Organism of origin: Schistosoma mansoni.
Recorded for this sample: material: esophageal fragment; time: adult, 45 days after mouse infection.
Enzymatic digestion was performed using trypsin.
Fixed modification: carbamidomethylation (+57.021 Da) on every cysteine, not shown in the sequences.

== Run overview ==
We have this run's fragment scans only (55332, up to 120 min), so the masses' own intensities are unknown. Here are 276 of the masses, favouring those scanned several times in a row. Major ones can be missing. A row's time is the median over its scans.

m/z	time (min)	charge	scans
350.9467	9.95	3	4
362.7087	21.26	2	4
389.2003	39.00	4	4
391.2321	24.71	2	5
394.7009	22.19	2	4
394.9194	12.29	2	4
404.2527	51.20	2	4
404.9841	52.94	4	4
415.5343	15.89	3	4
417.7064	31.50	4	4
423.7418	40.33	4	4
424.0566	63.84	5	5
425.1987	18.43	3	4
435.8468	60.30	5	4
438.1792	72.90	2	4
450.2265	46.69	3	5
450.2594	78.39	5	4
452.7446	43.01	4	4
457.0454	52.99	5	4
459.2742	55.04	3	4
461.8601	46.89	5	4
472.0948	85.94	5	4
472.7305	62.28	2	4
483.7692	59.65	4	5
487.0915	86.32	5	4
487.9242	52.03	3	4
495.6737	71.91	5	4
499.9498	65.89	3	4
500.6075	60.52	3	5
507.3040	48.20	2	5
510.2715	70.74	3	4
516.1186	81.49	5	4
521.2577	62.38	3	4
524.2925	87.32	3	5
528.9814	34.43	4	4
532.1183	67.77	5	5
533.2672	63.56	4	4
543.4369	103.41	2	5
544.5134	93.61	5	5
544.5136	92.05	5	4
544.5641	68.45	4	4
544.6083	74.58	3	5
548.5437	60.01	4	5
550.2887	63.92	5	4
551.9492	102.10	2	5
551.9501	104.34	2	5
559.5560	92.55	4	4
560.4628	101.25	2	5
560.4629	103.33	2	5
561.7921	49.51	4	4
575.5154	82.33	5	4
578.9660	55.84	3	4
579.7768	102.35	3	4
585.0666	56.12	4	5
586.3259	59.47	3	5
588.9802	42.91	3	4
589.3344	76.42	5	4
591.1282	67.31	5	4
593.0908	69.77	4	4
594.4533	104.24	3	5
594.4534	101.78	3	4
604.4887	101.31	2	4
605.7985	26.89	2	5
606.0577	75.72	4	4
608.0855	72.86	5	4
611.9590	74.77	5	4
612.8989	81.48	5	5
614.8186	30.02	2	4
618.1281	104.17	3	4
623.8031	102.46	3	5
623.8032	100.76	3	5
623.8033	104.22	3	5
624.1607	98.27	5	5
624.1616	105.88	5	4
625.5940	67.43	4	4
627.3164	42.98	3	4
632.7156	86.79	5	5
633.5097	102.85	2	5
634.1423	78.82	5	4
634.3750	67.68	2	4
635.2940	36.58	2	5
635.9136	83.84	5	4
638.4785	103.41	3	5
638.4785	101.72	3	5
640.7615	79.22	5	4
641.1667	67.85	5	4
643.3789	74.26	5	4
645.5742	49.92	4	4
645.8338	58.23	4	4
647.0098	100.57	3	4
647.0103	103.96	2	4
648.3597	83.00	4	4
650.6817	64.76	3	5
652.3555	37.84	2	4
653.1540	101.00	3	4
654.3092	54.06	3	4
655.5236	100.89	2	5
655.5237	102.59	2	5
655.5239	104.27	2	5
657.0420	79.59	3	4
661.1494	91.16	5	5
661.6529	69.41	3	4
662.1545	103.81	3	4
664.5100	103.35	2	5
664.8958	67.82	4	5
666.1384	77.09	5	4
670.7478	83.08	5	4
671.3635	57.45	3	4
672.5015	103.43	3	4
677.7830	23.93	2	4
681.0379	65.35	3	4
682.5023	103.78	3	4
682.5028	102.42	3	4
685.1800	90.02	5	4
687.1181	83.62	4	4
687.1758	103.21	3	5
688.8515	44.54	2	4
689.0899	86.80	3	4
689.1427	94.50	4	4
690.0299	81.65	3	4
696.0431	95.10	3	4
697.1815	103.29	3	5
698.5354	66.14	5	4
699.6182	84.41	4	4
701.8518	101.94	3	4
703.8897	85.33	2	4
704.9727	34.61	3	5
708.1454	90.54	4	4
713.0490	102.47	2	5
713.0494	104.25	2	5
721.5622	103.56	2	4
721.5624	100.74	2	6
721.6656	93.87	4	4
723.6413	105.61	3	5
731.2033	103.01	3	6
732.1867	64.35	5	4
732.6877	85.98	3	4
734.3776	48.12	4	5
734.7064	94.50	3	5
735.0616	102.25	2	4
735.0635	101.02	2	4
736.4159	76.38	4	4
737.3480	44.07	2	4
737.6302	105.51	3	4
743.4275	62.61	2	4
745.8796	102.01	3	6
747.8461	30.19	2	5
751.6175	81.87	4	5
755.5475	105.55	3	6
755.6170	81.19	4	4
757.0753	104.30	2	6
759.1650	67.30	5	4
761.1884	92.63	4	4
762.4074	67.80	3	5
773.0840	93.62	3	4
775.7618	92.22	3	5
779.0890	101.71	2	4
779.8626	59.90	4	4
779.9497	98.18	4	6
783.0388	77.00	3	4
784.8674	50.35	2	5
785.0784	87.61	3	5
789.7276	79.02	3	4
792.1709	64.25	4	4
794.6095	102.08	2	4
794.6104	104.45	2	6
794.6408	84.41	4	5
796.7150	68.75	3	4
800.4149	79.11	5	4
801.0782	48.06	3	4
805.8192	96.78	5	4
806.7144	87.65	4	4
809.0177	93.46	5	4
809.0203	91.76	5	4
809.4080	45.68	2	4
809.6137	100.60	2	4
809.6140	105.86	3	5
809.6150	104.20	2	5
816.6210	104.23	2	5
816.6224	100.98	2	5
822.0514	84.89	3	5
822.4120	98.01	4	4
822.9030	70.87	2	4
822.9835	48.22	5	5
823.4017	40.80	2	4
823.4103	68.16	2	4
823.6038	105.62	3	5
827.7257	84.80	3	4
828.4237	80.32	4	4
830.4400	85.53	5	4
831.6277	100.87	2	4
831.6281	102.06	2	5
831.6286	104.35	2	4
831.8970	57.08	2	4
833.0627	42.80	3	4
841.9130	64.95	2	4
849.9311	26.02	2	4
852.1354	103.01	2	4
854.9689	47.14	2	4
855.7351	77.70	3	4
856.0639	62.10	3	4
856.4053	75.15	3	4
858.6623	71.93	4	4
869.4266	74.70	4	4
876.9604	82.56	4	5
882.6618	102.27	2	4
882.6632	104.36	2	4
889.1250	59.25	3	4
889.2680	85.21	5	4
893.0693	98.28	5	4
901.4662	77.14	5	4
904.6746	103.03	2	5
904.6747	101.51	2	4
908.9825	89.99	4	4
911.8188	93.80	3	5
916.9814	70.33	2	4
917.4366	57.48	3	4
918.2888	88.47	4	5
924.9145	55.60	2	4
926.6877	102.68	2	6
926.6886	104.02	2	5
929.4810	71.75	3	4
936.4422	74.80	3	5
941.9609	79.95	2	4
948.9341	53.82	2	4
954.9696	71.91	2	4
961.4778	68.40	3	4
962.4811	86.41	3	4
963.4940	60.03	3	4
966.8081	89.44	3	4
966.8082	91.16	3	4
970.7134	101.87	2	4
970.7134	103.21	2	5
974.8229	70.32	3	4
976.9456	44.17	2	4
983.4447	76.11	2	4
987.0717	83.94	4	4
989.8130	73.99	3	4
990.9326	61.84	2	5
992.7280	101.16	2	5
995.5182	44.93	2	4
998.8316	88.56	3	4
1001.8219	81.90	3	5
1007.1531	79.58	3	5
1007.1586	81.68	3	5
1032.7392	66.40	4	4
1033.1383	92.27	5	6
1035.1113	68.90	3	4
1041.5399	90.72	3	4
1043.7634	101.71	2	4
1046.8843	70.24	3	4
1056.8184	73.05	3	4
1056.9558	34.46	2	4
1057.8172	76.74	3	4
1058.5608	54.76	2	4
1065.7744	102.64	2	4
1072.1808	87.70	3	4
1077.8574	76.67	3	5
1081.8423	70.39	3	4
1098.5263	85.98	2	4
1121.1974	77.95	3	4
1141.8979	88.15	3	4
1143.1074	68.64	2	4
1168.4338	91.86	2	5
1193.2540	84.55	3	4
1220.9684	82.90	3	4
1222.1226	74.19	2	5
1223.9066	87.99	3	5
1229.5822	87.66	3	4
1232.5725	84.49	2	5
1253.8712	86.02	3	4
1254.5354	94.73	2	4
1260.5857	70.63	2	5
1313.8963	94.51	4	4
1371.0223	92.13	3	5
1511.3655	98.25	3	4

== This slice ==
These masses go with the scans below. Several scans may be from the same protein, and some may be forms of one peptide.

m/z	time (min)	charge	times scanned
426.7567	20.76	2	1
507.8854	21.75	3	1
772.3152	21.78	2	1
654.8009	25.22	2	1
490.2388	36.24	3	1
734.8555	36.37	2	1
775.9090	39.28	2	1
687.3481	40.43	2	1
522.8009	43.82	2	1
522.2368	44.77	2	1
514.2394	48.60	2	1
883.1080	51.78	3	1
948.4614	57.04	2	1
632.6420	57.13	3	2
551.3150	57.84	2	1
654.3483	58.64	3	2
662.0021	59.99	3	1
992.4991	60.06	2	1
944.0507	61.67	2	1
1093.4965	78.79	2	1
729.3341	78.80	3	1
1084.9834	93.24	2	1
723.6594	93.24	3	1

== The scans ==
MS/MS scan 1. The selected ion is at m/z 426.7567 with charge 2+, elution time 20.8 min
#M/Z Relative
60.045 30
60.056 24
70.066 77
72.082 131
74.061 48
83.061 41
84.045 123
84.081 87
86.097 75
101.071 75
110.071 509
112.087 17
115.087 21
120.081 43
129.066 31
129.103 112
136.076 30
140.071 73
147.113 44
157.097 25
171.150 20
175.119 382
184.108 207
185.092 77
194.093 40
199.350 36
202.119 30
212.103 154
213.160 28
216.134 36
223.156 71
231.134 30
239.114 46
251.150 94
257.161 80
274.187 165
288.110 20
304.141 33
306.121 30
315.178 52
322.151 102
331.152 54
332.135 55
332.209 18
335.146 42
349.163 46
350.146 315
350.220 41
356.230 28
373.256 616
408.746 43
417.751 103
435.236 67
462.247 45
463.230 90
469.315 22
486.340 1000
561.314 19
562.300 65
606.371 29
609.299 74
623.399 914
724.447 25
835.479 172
Call: QTHLVVR
ID confidence: secure, 99%
What each peak is: 72.082 [imm(V)]; 74.061 [imm(T)]; 84.045 [imm(Q-NH3)]; 86.097 [imm(L/I)]; 101.071 [a(1)]; 110.071 [imm(H)]; 112.087 [imm(R-NH3)]; 175.119 [y(1)]; 202.119 [a(2)]; 212.103 [b(2)-H2O]; 213.160 [int. LV]; 223.156 [int. HL-CO]; 239.114 [int. TH]; 251.150 [int. HL]; 257.161 [y(2)-NH3]; 274.187 [y(2)]; 349.163 [b(3)-H2O]; 350.146 [b(3)-NH3]; 350.220 [int. HLV]; 356.230 [y(3)-NH3]; 373.256 [y(3)]; 417.751 [p-H2O^2+]; 462.247 [b(4)-H2O]; 463.230 [b(4)-NH3]; 469.315 [y(4)-NH3]; 486.340 [y(4)]; 561.314 [b(5)-H2O]; 562.300 [b(5)-NH3]; 606.371 [y(5)-NH3]; 623.399 [y(5)]; 724.447 [y(6)]

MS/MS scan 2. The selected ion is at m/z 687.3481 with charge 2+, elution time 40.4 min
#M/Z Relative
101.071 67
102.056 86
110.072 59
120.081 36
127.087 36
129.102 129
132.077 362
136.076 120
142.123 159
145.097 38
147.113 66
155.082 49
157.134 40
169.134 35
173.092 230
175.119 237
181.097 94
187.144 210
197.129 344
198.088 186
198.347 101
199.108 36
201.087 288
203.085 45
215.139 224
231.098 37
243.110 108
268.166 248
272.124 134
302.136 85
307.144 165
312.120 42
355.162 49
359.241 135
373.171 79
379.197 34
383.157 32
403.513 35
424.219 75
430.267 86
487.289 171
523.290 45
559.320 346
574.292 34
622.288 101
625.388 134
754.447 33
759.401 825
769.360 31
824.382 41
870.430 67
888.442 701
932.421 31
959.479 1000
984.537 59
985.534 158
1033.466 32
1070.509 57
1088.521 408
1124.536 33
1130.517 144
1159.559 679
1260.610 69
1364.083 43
Call: LTAEAEAEAEAIR
ID confidence: secure, 99%
What each peak is: 102.056 [imm(E)]; 145.097 [int. TA-CO]; 155.082 [int. TA-H2O]; 173.092 [int. TA]; 175.119 [y(1)]; 187.144 [a(2)]; 197.129 [b(2)-H2O]; 201.087 [int. AE]; 215.139 [b(2)]; 268.166 [b(3)-H2O]; 272.124 [int. AEA]; 302.136 [int. TAE]; 359.241 [y(3)]; 373.171 [int. TAEA]; 559.320 [y(5)]; 622.288 [y(12)-NH3^2+]; 759.401 [y(7)]; 870.430 [y(8)-H2O]; 888.442 [y(8)]; 959.479 [y(9)]; 1070.509 [y(10)-H2O]; 1088.521 [y(10)]; 1159.559 [y(11)]; 1260.610 [y(12)]

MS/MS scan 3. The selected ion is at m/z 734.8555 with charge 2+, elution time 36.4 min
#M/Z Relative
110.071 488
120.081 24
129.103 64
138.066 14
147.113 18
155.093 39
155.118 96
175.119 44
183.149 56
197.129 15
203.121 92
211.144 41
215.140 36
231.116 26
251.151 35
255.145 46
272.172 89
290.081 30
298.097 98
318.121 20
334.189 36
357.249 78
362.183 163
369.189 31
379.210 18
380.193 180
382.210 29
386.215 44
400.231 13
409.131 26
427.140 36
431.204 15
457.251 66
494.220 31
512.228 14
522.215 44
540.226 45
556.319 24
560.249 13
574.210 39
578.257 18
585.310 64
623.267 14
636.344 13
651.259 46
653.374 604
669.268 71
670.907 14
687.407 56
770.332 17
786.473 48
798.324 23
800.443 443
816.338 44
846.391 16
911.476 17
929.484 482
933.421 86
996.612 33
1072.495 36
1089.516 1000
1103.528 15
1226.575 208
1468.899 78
Call: ELHCEFPVANPR
ID confidence: secure, 99%
What each peak is: 110.071 [imm(H)]; 120.081 [imm(F)]; 175.119 [y(1)]; 197.129 [int. PV]; 215.140 [a(2)]; 251.151 [int. LH]; 255.145 [y(2)-NH3]; 272.172 [y(2)]; 290.081 [int. CE]; 298.097 [int. HC]; 362.183 [b(3)-H2O]; 369.189 [y(3)-NH3]; 380.193 [b(3)]; 382.210 [int. PVAN]; 386.215 [y(3)]; 409.131 [int. HCE-H2O]; 427.140 [int. HCE]; 457.251 [y(4)]; 512.228 [a(4)]; 522.215 [b(4)-H2O]; 540.226 [b(4)]; 556.319 [y(5)]; 574.210 [int. HCEF]; 636.344 [y(6)-NH3]; 651.259 [b(5)-H2O]; 653.374 [y(6)]; 669.268 [b(5)]; 798.324 [b(6)-H2O]; 800.443 [y(7)]; 816.338 [b(6)]; 911.476 [y(8)-H2O]; 929.484 [y(8)]; 1072.495 [y(9)-NH3]; 1089.516 [y(9)]; 1226.575 [y(10)]

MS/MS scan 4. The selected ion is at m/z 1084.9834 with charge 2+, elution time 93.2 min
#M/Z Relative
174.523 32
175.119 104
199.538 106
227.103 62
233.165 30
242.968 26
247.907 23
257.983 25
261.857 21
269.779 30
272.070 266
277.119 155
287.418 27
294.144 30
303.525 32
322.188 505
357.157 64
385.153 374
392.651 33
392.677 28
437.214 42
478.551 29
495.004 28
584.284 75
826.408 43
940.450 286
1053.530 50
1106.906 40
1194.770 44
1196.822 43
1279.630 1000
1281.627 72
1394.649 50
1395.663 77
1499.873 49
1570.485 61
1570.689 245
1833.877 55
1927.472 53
Call: [Gln->pyro-Glu]-QCLFENDPEINELFDFR
ID confidence: secure, 99%
What each peak is: 175.119 [y(1)]; 227.103 [int. PE]; 272.070 [b(2)]; 277.119 [int. FE]; 322.188 [y(2)]; 357.157 [a(3)]; 385.153 [b(3)]; 437.214 [y(3)]; 584.284 [y(4)]; 826.408 [y(6)]; 940.450 [y(7)]; 1053.530 [y(8)]; 1279.630 [y(10)]; 1394.649 [y(11)]; 1395.663 [y(11) M+1]

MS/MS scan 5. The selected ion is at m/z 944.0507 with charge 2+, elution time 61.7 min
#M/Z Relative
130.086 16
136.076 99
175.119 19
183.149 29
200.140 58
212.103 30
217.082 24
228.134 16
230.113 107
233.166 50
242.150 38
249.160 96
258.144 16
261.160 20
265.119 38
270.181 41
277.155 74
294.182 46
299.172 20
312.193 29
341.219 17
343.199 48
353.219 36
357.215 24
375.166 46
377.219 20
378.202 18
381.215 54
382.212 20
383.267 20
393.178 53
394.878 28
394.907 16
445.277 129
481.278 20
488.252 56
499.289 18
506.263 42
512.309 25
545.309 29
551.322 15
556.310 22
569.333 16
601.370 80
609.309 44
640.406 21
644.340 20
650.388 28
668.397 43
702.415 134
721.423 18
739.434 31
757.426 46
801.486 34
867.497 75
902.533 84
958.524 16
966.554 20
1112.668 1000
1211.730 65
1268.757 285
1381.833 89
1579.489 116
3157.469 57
Call: IYTQLGVPITVTGVAQVK
ID confidence: secure, 99%
What each peak is: 130.086 [y(1)-NH3]; 136.076 [imm(Y)]; 200.140 [int. QV-CO]; 212.103 [int. TQ-H2O]; 228.134 [int. QV]; 230.113 [int. TQ]; 242.150 [int. QL]; 249.160 [a(2)]; 258.144 [int. VTG]; 265.119 [int. YT]; 270.181 [int. LGV]; 277.155 [b(2)]; 294.182 [int. PIT-H2O]; 299.172 [int. QLG]; 312.193 [int. PIT]; 343.199 [int. TQL]; 357.215 [y(3)-NH3]; 375.166 [int. YTQ-H2O]; 378.202 [b(3)]; 393.178 [int. YTQ]; 445.277 [y(4)]; 488.252 [b(4)-H2O]; 506.263 [b(4)]; 512.309 [int. PITVT]; 569.333 [int. PITVTG]; 601.370 [y(6)]; 702.415 [y(7)]; 757.426 [b(7)-H2O]; 801.486 [y(8)]; 902.533 [y(9)]; 1112.668 [y(11)]; 1211.730 [y(12)]; 1268.757 [y(13)]; 1381.833 [y(14)]

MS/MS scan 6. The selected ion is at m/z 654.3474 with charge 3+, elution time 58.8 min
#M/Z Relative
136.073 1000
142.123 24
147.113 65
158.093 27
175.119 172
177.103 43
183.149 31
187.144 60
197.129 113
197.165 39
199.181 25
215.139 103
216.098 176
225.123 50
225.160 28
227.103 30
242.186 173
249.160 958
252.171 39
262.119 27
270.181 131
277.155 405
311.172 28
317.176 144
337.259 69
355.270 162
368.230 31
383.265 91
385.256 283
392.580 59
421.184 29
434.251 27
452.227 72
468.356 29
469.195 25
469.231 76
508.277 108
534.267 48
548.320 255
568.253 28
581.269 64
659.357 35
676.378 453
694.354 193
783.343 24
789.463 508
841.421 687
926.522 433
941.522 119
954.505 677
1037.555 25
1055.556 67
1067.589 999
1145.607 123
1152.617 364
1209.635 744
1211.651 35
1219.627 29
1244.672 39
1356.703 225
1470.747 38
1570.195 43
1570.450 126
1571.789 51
Call: LYITNFGPEHLQYPIR
ID confidence: secure, 99%
What each peak is: 136.073 [imm(Y)]; 158.093 [y(1)-NH3]; 175.119 [y(1)]; 187.144 [int. IT-CO]; 197.129 [int. IT-H2O]; 215.139 [int. IT]; 216.098 [int. TN]; 227.103 [int. PE]; 249.160 [a(2)]; 262.119 [int. NF]; 277.155 [b(2)]; 368.230 [y(3)-NH3]; 385.256 [y(3)]; 421.184 [int. GPEH]; 548.320 [y(4)]; 659.357 [y(5)-NH3]; 676.378 [y(5)]; 789.463 [y(6)]; 926.522 [y(7)]; 1037.555 [y(8)-H2O]; 1055.556 [y(8)]; 1152.617 [y(9)]; 1209.635 [y(10)]; 1356.703 [y(11)]; 1470.747 [y(12)]; 1571.789 [y(13)]
Probable co-eluting peptide: LKLIFLENYR/2 at m/z 654.89, with 242.186 [b(2)]; 355.270 [b(3)]; 452.227 [y(3)]; 468.356 [b(4)]; 581.269 [y(4)]; 694.354 [y(5)]; 841.421 [y(6)]; 954.505 [y(7)]; 1067.589 [y(8)]

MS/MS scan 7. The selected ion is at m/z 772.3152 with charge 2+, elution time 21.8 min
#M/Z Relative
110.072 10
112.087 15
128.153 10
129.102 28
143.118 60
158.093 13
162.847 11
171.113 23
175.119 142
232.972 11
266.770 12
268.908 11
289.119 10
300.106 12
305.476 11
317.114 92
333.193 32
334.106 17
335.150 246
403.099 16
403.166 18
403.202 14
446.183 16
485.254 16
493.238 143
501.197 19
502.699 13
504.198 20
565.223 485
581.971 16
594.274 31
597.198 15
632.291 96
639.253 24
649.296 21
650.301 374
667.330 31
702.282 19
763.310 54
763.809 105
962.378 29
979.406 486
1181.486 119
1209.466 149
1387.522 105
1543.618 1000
Call: GIEQDHGGTYECR and a sodium ion in place of a proton (+21.982 Da), position not fixed by the fragments
ID confidence: uncertain, 40%
What each peak is: 110.072 [imm(H)]; 112.087 [imm(R-NH3)]; 143.118 [a(2)]; 158.093 [y(1)-NH3]; 171.113 [b(2)]; 175.119 [y(1)]; 335.150 [y(2)]; 446.183 [y(3)-H2O]; 565.223 [b(5)]; 702.282 [b(6)]; 763.310 [p-H2O^2+]; 962.378 [y(8)-NH3]; 979.406 [y(8)]; 1543.618 [p]

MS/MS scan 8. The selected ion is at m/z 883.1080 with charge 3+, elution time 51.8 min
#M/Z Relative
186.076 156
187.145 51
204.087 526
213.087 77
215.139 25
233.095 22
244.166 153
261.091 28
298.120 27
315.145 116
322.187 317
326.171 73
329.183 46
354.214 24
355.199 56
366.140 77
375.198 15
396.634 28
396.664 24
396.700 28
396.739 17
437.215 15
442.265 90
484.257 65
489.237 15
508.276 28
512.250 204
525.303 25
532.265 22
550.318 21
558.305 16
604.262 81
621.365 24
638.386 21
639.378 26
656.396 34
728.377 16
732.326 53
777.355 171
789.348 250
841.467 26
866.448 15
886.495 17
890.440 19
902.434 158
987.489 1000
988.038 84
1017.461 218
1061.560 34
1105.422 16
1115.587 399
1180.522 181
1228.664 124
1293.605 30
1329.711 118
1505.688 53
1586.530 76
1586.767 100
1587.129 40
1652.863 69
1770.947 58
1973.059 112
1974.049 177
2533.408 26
Call: TLNLTIKPLPNEDFR carrying about 876 Da of N-glycan of unsettled composition
ID confidence: probable, 90%
What each peak is: 186.076 [ox HexNAc-H2O]; 187.145 [a(2)]; 204.087 [ox HexNAc]; 215.139 [b(2)]; 322.187 [y(2)]; 329.183 [b(3)]; 366.140 [ox HexHexNAc]; 437.215 [y(3)]; 442.265 [b(4)]; 525.303 [b(5)-H2O]; 558.305 [y(9)^2+]; 638.386 [b(6)-H2O]; 639.378 [b(6)-NH3]; 656.396 [b(6)]; 777.355 [y(6)]; 890.440 [y(7)]; 987.489 [y(8)]; 1115.587 [y(9)]; 1228.664 [y(10)]; 1329.711 [y(11)]; 1770.947 [Y0]; 1974.049 [Y1]

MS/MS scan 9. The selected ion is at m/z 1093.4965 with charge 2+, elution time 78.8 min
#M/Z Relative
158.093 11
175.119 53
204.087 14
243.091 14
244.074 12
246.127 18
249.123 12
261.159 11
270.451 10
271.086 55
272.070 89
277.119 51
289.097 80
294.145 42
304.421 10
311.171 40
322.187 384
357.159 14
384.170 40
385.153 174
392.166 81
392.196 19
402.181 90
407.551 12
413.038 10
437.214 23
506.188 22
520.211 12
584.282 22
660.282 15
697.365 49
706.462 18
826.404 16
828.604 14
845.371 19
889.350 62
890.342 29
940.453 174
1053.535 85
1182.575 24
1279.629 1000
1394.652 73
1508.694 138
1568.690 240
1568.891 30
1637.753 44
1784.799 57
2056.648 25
Relative to scan 4, the neutral mass is about 17.03 Da heavier. Shared peaks include that scan's y(2), y(3), y(4), y(6), y(7), y(8), y(10) and y(11). Moved by the same mass: that scan's b(2) to 289.097, b(3) to 402.181.
Call: QCLFENDPEINELFDFR
ID confidence: secure, 99%
What each peak is: 158.093 [y(1)-NH3]; 175.119 [y(1)]; 249.123 [int. FE-CO]; 261.159 [int. LF]; 271.086 [b(2)-H2O]; 272.070 [b(2)-NH3]; 277.119 [int. FE]; 289.097 [b(2)]; 322.187 [y(2)]; 384.170 [b(3)-H2O]; 385.153 [b(3)-NH3]; 402.181 [b(3)]; 437.214 [y(3)]; 506.188 [int. FEND]; 584.282 [y(4)]; 660.282 [b(5)-H2O]; 697.365 [y(5)]; 826.404 [y(6)]; 889.350 [b(7)-H2O]; 890.342 [b(7)-NH3]; 940.453 [y(7)]; 1053.535 [y(8)]; 1182.575 [y(9)]; 1279.629 [y(10)]; 1394.652 [y(11)]; 1508.694 [y(12)]; 1637.753 [y(13)]; 1784.799 [y(14)]

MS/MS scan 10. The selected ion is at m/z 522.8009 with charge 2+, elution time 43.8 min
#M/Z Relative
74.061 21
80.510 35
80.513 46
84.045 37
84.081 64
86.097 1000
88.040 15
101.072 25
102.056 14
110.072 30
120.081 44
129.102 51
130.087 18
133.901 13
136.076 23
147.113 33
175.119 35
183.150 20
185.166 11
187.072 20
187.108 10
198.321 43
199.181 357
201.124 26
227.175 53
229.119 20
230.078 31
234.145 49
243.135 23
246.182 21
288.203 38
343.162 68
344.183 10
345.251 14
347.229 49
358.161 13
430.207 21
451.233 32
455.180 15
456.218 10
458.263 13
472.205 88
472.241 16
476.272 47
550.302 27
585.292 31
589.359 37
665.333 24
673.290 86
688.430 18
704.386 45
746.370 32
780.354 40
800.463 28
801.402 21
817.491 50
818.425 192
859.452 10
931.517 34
Call: LLNDIEISK
ID confidence: secure, 99%
What each peak is: 84.045 [imm(E-H2O)]; 84.081 [imm(K-NH3)]; 86.097 [imm(L/I)]; 88.040 [imm(D)]; 102.056 [imm(E)]; 129.102 [y(1)-H2O]; 130.087 [y(1)-NH3]; 147.113 [y(1)]; 199.181 [a(2)]; 201.124 [int. IS]; 227.175 [b(2)]; 229.119 [int. DI]; 230.078 [int. ND]; 234.145 [y(2)]; 243.135 [int. IE]; 343.162 [int. LND]; 344.183 [y(6)-NH3^2+]; 347.229 [y(3)]; 358.161 [int. DIE]; 458.263 [y(4)-H2O]; 472.205 [int. NDIE]; 476.272 [y(4)]; 589.359 [y(5)]; 704.386 [y(6)]; 801.402 [y(7)-NH3]; 818.425 [y(7)]; 931.517 [y(8)]

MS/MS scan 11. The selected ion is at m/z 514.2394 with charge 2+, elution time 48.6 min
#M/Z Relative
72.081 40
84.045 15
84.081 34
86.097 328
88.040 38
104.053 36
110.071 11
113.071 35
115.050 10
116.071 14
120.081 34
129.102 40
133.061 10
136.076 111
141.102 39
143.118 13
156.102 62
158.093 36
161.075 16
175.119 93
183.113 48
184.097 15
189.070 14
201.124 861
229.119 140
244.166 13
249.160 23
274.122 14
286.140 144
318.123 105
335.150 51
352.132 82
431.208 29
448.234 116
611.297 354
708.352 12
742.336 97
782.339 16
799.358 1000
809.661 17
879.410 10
Call: DIGMYICR
ID confidence: secure, 99%
What each peak is: 86.097 [imm(L/I)]; 88.040 [a(1)]; 104.053 [imm(M)]; 136.076 [imm(Y)]; 158.093 [y(1)-NH3]; 161.075 [int. GM-CO]; 175.119 [y(1)]; 189.070 [int. GM]; 201.124 [a(2)]; 229.119 [b(2)]; 274.122 [int. IC]; 286.140 [b(3)]; 318.123 [y(2)-NH3]; 335.150 [y(2)]; 352.132 [int. GMY]; 431.208 [y(3)-NH3]; 448.234 [y(3)]; 611.297 [y(4)]; 742.336 [y(5)]; 782.339 [y(6)-NH3]; 799.358 [y(6)]

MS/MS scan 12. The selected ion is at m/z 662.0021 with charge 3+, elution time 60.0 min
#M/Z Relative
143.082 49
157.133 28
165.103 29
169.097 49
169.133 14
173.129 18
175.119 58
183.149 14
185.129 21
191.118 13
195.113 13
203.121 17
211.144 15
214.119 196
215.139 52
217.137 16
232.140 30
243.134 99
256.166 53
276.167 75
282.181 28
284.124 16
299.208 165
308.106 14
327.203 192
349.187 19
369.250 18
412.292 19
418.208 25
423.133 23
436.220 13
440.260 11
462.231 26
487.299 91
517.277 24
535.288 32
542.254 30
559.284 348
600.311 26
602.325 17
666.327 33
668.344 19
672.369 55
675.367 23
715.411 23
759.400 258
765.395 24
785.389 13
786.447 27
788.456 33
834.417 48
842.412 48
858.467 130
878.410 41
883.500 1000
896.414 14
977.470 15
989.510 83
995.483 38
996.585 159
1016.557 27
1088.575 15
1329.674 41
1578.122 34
Call: IEMSPPPGSVMVSLPGETR
ID confidence: secure, 99%
What each peak is: 175.119 [y(1)]; 215.139 [a(2)]; 243.134 [b(2)]; 276.167 [y(2)]; 284.124 [int. PGE]; 349.187 [int. PPPG]; 436.220 [int. PPPGS]; 462.231 [y(4)]; 535.288 [int. PPPGSV]; 542.254 [y(5)-NH3]; 559.284 [y(5)]; 672.369 [y(6)]; 759.400 [y(7)]; 858.467 [y(8)]; 878.410 [b(9)-H2O]; 896.414 [b(9)]; 977.470 [b(10)-H2O]; 989.510 [y(9)]; 995.483 [b(10)]; 1088.575 [y(10)]; 1329.674 [y(13)]
Probable co-eluting peptide: AAAIIPALDLAQR/2 at m/z 661.89, with 143.082 [b(2)]; 214.119 [b(3)]; 327.203 [b(4)]; 487.299 [y(4)]; 602.325 [y(5)]; 715.411 [y(6)]; 786.447 [y(7)]; 883.500 [y(8)]; 996.585 [y(9)]

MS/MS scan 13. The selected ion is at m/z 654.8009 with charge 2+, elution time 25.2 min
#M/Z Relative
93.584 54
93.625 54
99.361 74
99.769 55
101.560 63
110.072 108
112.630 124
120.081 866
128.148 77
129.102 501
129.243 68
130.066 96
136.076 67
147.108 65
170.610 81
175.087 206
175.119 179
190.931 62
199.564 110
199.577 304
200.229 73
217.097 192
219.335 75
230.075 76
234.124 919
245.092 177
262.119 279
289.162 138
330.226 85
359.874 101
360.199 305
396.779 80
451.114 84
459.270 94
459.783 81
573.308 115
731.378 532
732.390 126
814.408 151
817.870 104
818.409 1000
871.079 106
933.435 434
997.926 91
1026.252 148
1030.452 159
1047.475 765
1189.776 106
Call: NFNDSGTNVANR
ID confidence: secure, 99%
What each peak is: 120.081 [imm(F)]; 175.119 [y(1)]; 230.075 [int. ND]; 234.124 [a(2)]; 245.092 [b(2)-NH3]; 262.119 [b(2)]; 289.162 [y(2)]; 360.199 [y(3)]; 459.270 [y(4)]; 573.308 [y(5)]; 731.378 [y(7)]; 818.409 [y(8)]; 933.435 [y(9)]; 1030.452 [y(10)-NH3]; 1047.475 [y(10)]

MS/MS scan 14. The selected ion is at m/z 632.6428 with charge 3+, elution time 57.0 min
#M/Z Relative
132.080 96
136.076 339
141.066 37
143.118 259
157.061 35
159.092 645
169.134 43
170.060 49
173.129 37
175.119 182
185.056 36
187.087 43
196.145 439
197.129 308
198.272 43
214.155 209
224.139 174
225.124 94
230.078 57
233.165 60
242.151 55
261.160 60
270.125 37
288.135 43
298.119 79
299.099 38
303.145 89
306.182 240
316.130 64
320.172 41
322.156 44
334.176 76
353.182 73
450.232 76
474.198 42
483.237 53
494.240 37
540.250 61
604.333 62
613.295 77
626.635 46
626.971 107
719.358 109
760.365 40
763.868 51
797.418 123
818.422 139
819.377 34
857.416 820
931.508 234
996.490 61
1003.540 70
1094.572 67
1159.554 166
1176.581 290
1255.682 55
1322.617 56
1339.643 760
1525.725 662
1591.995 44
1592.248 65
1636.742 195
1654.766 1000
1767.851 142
Call: QLEWYYRPFYSSTR
ID confidence: secure, 99%
What each peak is: 136.076 [imm(Y)]; 159.092 [imm(W)]; 175.119 [y(1)]; 214.155 [a(2)]; 224.139 [b(2)-H2O]; 225.124 [b(2)-NH3]; 242.151 [b(2)]; 288.135 [int. EW-CO]; 298.119 [int. EW-H2O]; 316.130 [int. EW]; 320.172 [int. YR]; 353.182 [b(3)-H2O]; 450.232 [y(4)]; 483.237 [int. YYR]; 540.250 [b(4)-NH3]; 613.295 [y(5)]; 626.635 [p-H2O^3+]; 626.971 [p-NH3^3+]; 760.365 [y(6)]; 819.377 [y(12)-NH3^2+]; 857.416 [y(7)]; 996.490 [y(8)-NH3]; 1159.554 [y(9)-NH3]; 1176.581 [y(9)]; 1322.617 [y(10)-NH3]; 1339.643 [y(10)]; 1525.725 [y(11)]; 1636.742 [y(12)-H2O]; 1654.766 [y(12)]; 1767.851 [y(13)]

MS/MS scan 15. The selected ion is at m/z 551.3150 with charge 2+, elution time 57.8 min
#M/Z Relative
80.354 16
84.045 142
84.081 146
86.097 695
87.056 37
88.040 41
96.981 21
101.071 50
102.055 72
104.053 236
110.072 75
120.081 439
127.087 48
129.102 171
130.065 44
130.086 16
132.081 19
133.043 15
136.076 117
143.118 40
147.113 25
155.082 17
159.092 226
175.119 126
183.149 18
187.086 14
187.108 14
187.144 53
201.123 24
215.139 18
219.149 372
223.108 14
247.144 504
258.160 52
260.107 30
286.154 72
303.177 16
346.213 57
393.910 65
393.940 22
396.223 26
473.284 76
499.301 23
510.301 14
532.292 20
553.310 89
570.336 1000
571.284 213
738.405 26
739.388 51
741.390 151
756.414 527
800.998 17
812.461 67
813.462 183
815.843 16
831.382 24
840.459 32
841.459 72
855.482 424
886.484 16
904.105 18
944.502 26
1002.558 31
Call: VFVWPGIQR
ID confidence: secure, 99%
What each peak is: 84.045 [imm(Q-NH3)]; 86.097 [imm(L/I)]; 101.071 [imm(Q)]; 120.081 [imm(F)]; 127.087 [int. PG-CO]; 155.082 [int. PG]; 159.092 [imm(W)]; 175.119 [y(1)]; 219.149 [a(2)]; 247.144 [b(2)]; 286.154 [y(2)-NH3]; 303.177 [y(2)]; 346.213 [b(3)]; 396.223 [int. PGIQ]; 473.284 [y(4)]; 532.292 [b(4)]; 553.310 [y(5)-NH3]; 570.336 [y(5)]; 739.388 [y(6)-NH3]; 756.414 [y(6)]; 855.482 [y(7)]; 1002.558 [y(8)]

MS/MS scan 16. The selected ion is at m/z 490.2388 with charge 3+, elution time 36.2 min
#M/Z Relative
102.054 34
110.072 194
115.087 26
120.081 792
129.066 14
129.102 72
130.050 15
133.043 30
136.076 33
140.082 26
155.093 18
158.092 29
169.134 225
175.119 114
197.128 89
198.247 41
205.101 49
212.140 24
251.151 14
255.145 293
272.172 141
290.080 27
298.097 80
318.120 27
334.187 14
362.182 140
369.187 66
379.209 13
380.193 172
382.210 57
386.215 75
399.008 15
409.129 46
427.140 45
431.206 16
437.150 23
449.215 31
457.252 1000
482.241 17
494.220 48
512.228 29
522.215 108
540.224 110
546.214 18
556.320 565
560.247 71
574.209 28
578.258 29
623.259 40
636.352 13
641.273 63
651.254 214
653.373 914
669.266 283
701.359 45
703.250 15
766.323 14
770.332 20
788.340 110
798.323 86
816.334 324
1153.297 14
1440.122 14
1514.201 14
Same neutral mass as scan 3, at another charge and at about the same time. Shared peaks include scan 3's b(5), b(6), y(1), y(2), y(3), y(4), y(5) and y(6).
Call: ELHCEFPVANPR
ID confidence: secure, 99%
What each peak is: 102.054 [a(1)]; 110.072 [imm(H)]; 120.081 [imm(F)]; 133.043 [imm(C(cam))]; 158.092 [y(1)-NH3]; 169.134 [int. PV-CO]; 175.119 [y(1)]; 197.128 [int. PV]; 251.151 [int. LH]; 255.145 [y(2)-NH3]; 272.172 [y(2)]; 290.080 [int. CE]; 298.097 [int. HC]; 362.182 [b(3)-H2O]; 369.187 [y(3)-NH3]; 380.193 [b(3)]; 382.210 [int. PVAN]; 386.215 [y(3)]; 409.129 [int. HCE-H2O]; 427.140 [int. HCE]; 437.150 [int. CEF]; 457.252 [y(4)]; 512.228 [a(4)]; 522.215 [b(4)-H2O]; 540.224 [b(4)]; 556.320 [y(5)]; 574.209 [int. HCEF]; 636.352 [y(6)-NH3]; 641.273 [a(5)]; 651.254 [b(5)-H2O]; 653.373 [y(6)]; 669.266 [b(5)]; 788.340 [a(6)]; 798.323 [b(6)-H2O]; 816.334 [b(6)]

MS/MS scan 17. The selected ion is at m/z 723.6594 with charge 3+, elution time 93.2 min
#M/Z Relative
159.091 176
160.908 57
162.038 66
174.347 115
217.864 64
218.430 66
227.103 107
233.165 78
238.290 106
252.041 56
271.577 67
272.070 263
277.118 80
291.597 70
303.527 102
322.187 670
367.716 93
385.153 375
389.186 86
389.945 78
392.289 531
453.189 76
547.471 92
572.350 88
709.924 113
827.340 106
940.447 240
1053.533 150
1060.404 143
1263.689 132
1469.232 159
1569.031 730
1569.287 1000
Same neutral mass as scan 4, at another charge and at about the same time. Recurring here: scan 4's b(2), b(3), y(2), y(7) and y(8).
Call: [Gln->pyro-Glu]-QCLFENDPEINELFDFR
ID confidence: probable, 90%
What each peak is: 272.070 [b(2)]; 322.187 [y(2)]; 385.153 [b(3)]; 940.447 [y(7)]; 1053.533 [y(8)]

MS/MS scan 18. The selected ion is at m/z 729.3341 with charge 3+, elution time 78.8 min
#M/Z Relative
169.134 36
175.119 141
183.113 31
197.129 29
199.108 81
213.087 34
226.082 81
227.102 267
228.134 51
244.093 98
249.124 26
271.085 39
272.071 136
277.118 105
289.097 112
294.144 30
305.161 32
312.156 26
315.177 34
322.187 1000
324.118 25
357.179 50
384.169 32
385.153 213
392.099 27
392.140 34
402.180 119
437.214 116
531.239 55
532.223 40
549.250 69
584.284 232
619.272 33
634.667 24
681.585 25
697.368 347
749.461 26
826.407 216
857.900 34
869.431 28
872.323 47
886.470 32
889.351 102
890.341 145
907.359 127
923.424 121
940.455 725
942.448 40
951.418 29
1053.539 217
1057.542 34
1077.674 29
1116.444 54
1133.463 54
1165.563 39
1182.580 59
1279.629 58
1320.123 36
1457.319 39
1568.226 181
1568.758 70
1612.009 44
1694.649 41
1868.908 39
Same neutral mass as scan 9, at another charge and at about the same time. Recurring here: scan 9's y(3), y(4), y(5), y(6), y(7), y(8), y(9) and y(10).
Call: QCLFENDPEINELFDFR
ID confidence: secure, 99%
What each peak is: 175.119 [y(1)]; 199.108 [int. PE-CO]; 213.087 [int. DP]; 226.082 [int. EN-H2O]; 227.102 [int. PE]; 228.134 [int. IN]; 244.093 [int. EN]; 249.124 [int. FE-CO]; 271.085 [b(2)-H2O]; 272.071 [b(2)-NH3]; 277.118 [int. FE]; 289.097 [b(2)]; 305.161 [y(2)-NH3]; 322.187 [y(2)]; 357.179 [int. EIN]; 384.169 [b(3)-H2O]; 385.153 [b(3)-NH3]; 402.180 [b(3)]; 437.214 [y(3)]; 531.239 [b(4)-H2O]; 532.223 [b(4)-NH3]; 549.250 [b(4)]; 584.284 [y(4)]; 697.368 [y(5)]; 826.407 [y(6)]; 889.351 [b(7)-H2O]; 890.341 [b(7)-NH3]; 907.359 [b(7)]; 923.424 [y(7)-NH3]; 940.455 [y(7)]; 1053.539 [y(8)]; 1116.444 [b(9)-NH3]; 1133.463 [b(9)]; 1165.563 [y(9)-NH3]; 1182.580 [y(9)]; 1279.629 [y(10)]

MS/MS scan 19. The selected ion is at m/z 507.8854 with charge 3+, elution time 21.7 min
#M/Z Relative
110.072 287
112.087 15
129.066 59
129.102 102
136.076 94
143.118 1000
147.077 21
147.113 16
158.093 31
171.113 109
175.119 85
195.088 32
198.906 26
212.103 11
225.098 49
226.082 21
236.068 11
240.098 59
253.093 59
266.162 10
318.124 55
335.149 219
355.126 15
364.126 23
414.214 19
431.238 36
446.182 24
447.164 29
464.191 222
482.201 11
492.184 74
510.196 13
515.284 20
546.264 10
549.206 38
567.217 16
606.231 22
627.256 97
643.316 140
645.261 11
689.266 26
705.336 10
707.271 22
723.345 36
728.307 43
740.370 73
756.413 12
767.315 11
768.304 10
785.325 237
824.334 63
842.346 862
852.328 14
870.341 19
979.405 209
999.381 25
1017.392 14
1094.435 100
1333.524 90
Call: GIEQDHGGTYECR
ID confidence: secure, 99%
What each peak is: 110.072 [imm(H)]; 112.087 [imm(R-NH3)]; 136.076 [imm(Y)]; 143.118 [a(2)]; 158.093 [y(1)-NH3]; 171.113 [b(2)]; 175.119 [y(1)]; 195.088 [int. HG]; 225.098 [int. DH-CO]; 253.093 [int. DH]; 318.124 [y(2)-NH3]; 335.149 [y(2)]; 446.182 [y(3)-H2O]; 447.164 [y(3)-NH3]; 464.191 [y(3)]; 510.196 [int. EQDH]; 627.256 [y(4)]; 728.307 [y(5)]; 767.315 [y(6)-H2O]; 768.304 [y(6)-NH3]; 785.325 [y(6)]; 824.334 [y(7)-H2O]; 842.346 [y(7)]; 979.405 [y(8)]; 1094.435 [y(9)]; 1333.524 [y(11)-H2O]

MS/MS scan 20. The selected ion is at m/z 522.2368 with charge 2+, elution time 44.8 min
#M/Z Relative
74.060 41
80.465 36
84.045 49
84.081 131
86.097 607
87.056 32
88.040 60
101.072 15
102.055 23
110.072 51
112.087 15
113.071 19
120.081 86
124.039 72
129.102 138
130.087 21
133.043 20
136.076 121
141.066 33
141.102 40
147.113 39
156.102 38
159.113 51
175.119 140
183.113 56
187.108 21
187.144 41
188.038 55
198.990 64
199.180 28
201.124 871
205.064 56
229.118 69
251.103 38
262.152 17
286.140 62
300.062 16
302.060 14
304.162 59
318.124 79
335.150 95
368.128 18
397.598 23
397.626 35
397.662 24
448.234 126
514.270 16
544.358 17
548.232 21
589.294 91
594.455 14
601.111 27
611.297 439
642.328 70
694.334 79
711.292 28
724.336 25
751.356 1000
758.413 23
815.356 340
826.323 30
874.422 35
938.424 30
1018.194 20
Relative to scan 11, the neutral mass is about 15.99 Da heavier. The peaks in common include that scan's b(2), b(3), y(1), y(2), y(3) and y(4). Shifted by that mass: that scan's y(6) to 815.356.
Call: DIGM[Oxidation]YICR
ID confidence: secure, 99%
What each peak is: 86.097 [imm(L/I)]; 88.040 [a(1)]; 112.087 [imm(R-NH3)]; 133.043 [imm(C(cam))]; 136.076 [imm(Y)]; 175.119 [y(1)]; 201.124 [a(2)]; 205.064 [int. GM[Oxidation]]; 229.118 [b(2)]; 286.140 [b(3)]; 318.124 [y(2)-NH3]; 335.150 [y(2)]; 368.128 [int. GM[Oxidation]Y]; 448.234 [y(3)]; 611.297 [y(4)]; 694.334 [y(5)-CH4SO]; 751.356 [y(6)-CH4SO]; 815.356 [y(6)]

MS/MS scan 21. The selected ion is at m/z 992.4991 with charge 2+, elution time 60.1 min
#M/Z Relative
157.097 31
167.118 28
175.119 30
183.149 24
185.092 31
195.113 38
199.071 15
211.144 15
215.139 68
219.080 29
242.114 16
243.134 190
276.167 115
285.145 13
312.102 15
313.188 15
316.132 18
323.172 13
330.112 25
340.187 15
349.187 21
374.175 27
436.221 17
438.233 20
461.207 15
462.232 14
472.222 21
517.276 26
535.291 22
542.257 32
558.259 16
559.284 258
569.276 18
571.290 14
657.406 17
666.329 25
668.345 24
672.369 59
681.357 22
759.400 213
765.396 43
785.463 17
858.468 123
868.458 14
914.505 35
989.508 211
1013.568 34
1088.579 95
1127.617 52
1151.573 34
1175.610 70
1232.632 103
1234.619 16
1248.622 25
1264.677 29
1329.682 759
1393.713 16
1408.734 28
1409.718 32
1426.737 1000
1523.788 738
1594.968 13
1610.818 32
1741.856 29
Same neutral mass as scan 12, in a different charge state and at about the same time. Recurring here: that scan's y(4), y(5), y(6), y(7), y(8), y(9), y(10) and y(13).
Call: IEMSPPPGSVMVSLPGETR
ID confidence: secure, 99%
What each peak is: 157.097 [int. SP-CO]; 167.118 [int. PP-CO]; 175.119 [y(1)]; 183.149 [int. LP-CO]; 185.092 [int. SP]; 195.113 [int. PP]; 211.144 [int. LP]; 215.139 [a(2)]; 219.080 [int. MS]; 242.114 [int. PGS]; 243.134 [b(2)]; 276.167 [y(2)]; 316.132 [int. MSP]; 349.187 [int. PPPG]; 374.175 [b(3)]; 436.221 [int. PPPGS]; 438.233 [int. PPGSV]; 461.207 [b(4)]; 462.232 [y(4)]; 472.222 [int. PGSVM]; 535.291 [int. PPPGSV]; 542.257 [y(5)-NH3]; 558.259 [b(5)]; 559.284 [y(5)]; 569.276 [int. PPGSVM]; 571.290 [int. PGSVMV]; 672.369 [y(6)]; 759.400 [y(7)]; 858.468 [y(8)]; 989.508 [y(9)]; 1088.579 [y(10)]; 1175.610 [y(11)]; 1232.632 [y(12)]; 1329.682 [y(13)]; 1408.734 [y(14)-H2O]; 1409.718 [y(14)-NH3]; 1426.737 [y(14)]; 1523.788 [y(15)]; 1610.818 [y(16)]; 1741.856 [y(17)]
Probable co-eluting peptide: ESLQNDDEEGENIEKEDEDEEVEHNVEQAIINAR/4 at m/z 992.94, with 657.406 [y(6)]; 785.463 [y(7)]; 914.505 [y(8)]; 1013.568 [y(9)]; 1127.617 [y(10)]; 1264.677 [y(11)]; 1393.713 [y(12)]

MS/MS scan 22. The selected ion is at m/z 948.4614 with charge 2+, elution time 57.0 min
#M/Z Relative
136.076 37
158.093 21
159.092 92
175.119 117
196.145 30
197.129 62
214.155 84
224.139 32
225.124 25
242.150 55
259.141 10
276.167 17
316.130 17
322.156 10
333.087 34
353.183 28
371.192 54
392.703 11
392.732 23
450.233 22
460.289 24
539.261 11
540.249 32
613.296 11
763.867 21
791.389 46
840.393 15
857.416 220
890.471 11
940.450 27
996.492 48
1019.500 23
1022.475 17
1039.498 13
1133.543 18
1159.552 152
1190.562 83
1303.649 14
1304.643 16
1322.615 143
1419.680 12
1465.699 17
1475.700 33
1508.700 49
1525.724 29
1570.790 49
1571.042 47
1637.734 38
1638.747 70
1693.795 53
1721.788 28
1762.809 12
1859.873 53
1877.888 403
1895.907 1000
Same neutral mass as scan 14, in a different charge state and at about the same time. The peaks in common include scan 14's b(2), y(1), y(4), y(5), y(7) and y(11).
Call: QLEWYYRPFYSSTR
ID confidence: secure, 99%
What each peak is: 136.076 [imm(Y)]; 158.093 [y(1)-NH3]; 159.092 [imm(W)]; 175.119 [y(1)]; 214.155 [a(2)]; 224.139 [b(2)-H2O]; 225.124 [b(2)-NH3]; 242.150 [b(2)]; 259.141 [y(2)-NH3]; 276.167 [y(2)]; 353.183 [b(3)-H2O]; 371.192 [b(3)]; 450.233 [y(4)]; 539.261 [b(4)-H2O]; 540.249 [b(4)-NH3]; 613.296 [y(5)]; 840.393 [y(7)-NH3]; 857.416 [y(7)]; 996.492 [y(8)-NH3]; 1022.475 [b(7)-NH3]; 1039.498 [b(7)]; 1159.552 [y(9)-NH3]; 1322.615 [y(10)-NH3]; 1508.700 [y(11)-NH3]; 1525.724 [y(11)]; 1637.734 [y(12)-NH3]; 1638.747 [y(12)-NH3 M+1]; 1693.795 [a(13)]; 1721.788 [b(13)]; 1895.907 [p]

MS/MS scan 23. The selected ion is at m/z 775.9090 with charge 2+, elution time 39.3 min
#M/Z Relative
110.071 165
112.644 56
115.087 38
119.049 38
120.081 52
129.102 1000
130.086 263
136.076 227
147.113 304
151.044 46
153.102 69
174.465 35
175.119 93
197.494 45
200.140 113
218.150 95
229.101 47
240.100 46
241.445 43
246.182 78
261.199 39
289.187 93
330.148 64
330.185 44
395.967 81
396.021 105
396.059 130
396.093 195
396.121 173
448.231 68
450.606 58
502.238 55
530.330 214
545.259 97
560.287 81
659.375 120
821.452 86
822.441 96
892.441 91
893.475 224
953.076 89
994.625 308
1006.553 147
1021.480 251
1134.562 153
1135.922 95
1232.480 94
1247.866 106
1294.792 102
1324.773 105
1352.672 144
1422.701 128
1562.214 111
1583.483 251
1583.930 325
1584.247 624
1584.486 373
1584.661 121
Call: KAESELAYELQAAK
ID confidence: secure, 99%
What each peak is: 129.102 [y(1)-H2O]; 130.086 [y(1)-NH3]; 136.076 [imm(Y)]; 147.113 [y(1)]; 200.140 [b(2)]; 218.150 [y(2)]; 289.187 [y(3)]; 502.238 [b(9)-H2O^2+]; 530.330 [y(5)]; 545.259 [b(5)]; 659.375 [y(6)]; 822.441 [y(7)]; 892.441 [b(8)]; 893.475 [y(8)]; 1006.553 [y(9)]; 1021.480 [b(9)]; 1134.562 [b(10)]; 1422.701 [y(13)]

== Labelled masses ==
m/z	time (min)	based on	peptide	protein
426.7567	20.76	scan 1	QTHLVVR	Low-density lipoprotein receptor (Ldl) (A0A3Q0KD55)
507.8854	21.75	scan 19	GIEQDHGGTYECR	Low-density lipoprotein receptor (Ldl) (A0A3Q0KD55)
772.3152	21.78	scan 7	GIEQDHGGTYECR with a sodium ion in place of a proton (+21.982 Da) (unlocalised) (only a guess)	Low-density lipoprotein receptor (Ldl) (A0A3Q0KD55), if the peptide is right
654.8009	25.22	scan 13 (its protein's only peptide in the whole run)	NFNDSGTNVANR	Integral membrane protein (G4LWW4) (rests on one peptide)
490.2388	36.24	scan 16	ELHCEFPVANPR	Low-density lipoprotein receptor (Ldl) (A0A3Q0KD55)
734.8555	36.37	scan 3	ELHCEFPVANPR	Low-density lipoprotein receptor (Ldl) (A0A3Q0KD55)
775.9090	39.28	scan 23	KAESELAYELQAAK	Putative flotillin-1 (A0A3Q0KCQ0)
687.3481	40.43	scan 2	LTAEAEAEAEAIR	Putative flotillin-1 (A0A3Q0KCQ0)
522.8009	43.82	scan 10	LLNDIEISK	Putative flotillin-1 (A0A3Q0KCQ0)
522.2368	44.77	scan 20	DIGM[Oxidation]YICR	Low-density lipoprotein receptor (Ldl) (A0A3Q0KD55)
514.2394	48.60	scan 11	DIGMYICR	Low-density lipoprotein receptor (Ldl) (A0A3Q0KD55)
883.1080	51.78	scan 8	TLNLTIKPLPNEDFR plus an N-glycan near 876 Da; its composition is open	Low-density lipoprotein receptor (Ldl) (A0A3Q0KD55)
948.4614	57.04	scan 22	QLEWYYRPFYSSTR	Low-density lipoprotein receptor (Ldl) (A0A3Q0KD55)
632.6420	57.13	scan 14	QLEWYYRPFYSSTR	Low-density lipoprotein receptor (Ldl) (A0A3Q0KD55)
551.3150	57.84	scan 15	VFVWPGIQR	Putative flotillin-1 (A0A3Q0KCQ0)
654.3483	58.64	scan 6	LYITNFGPEHLQYPIR	Low-density lipoprotein receptor (Ldl) (A0A3Q0KD55)
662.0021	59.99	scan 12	IEMSPPPGSVMVSLPGETR	Low-density lipoprotein receptor (Ldl) (A0A3Q0KD55)
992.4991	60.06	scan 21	IEMSPPPGSVMVSLPGETR	Low-density lipoprotein receptor (Ldl) (A0A3Q0KD55)
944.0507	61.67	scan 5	IYTQLGVPITVTGVAQVK	Putative flotillin-1 (A0A3Q0KCQ0)
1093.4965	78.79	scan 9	QCLFENDPEINELFDFR	Low-density lipoprotein receptor (Ldl) (A0A3Q0KD55)
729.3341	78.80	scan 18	QCLFENDPEINELFDFR	Low-density lipoprotein receptor (Ldl) (A0A3Q0KD55)
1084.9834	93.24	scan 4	[Gln->pyro-Glu]-QCLFENDPEINELFDFR	Low-density lipoprotein receptor (Ldl) (A0A3Q0KD55)
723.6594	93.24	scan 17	[Gln->pyro-Glu]-QCLFENDPEINELFDFR	Low-density lipoprotein receptor (Ldl) (A0A3Q0KD55)

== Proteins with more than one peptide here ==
- Scans 1, 3, 4, 6, 8, 9, 11, 12, 14, 16, 17, 18, 19, 20, 21 and 22: 9 peptides of Low-density lipoprotein receptor (Ldl) (A0A3Q0KD55). These scans cover residues 200-215, 249-263, 270-286, 401-408, 438-468, 506-518, 525-531 and 567-580 of its 964 residues. Scan 7 may belong here too.
- Scans 2, 5, 10, 15 and 23: 5 peptides of Putative flotillin-1 (A0A3Q0KCQ0). These scans cover residues 32-40, 58-75, 206-214, 234-247 and 308-320 of its 426 residues.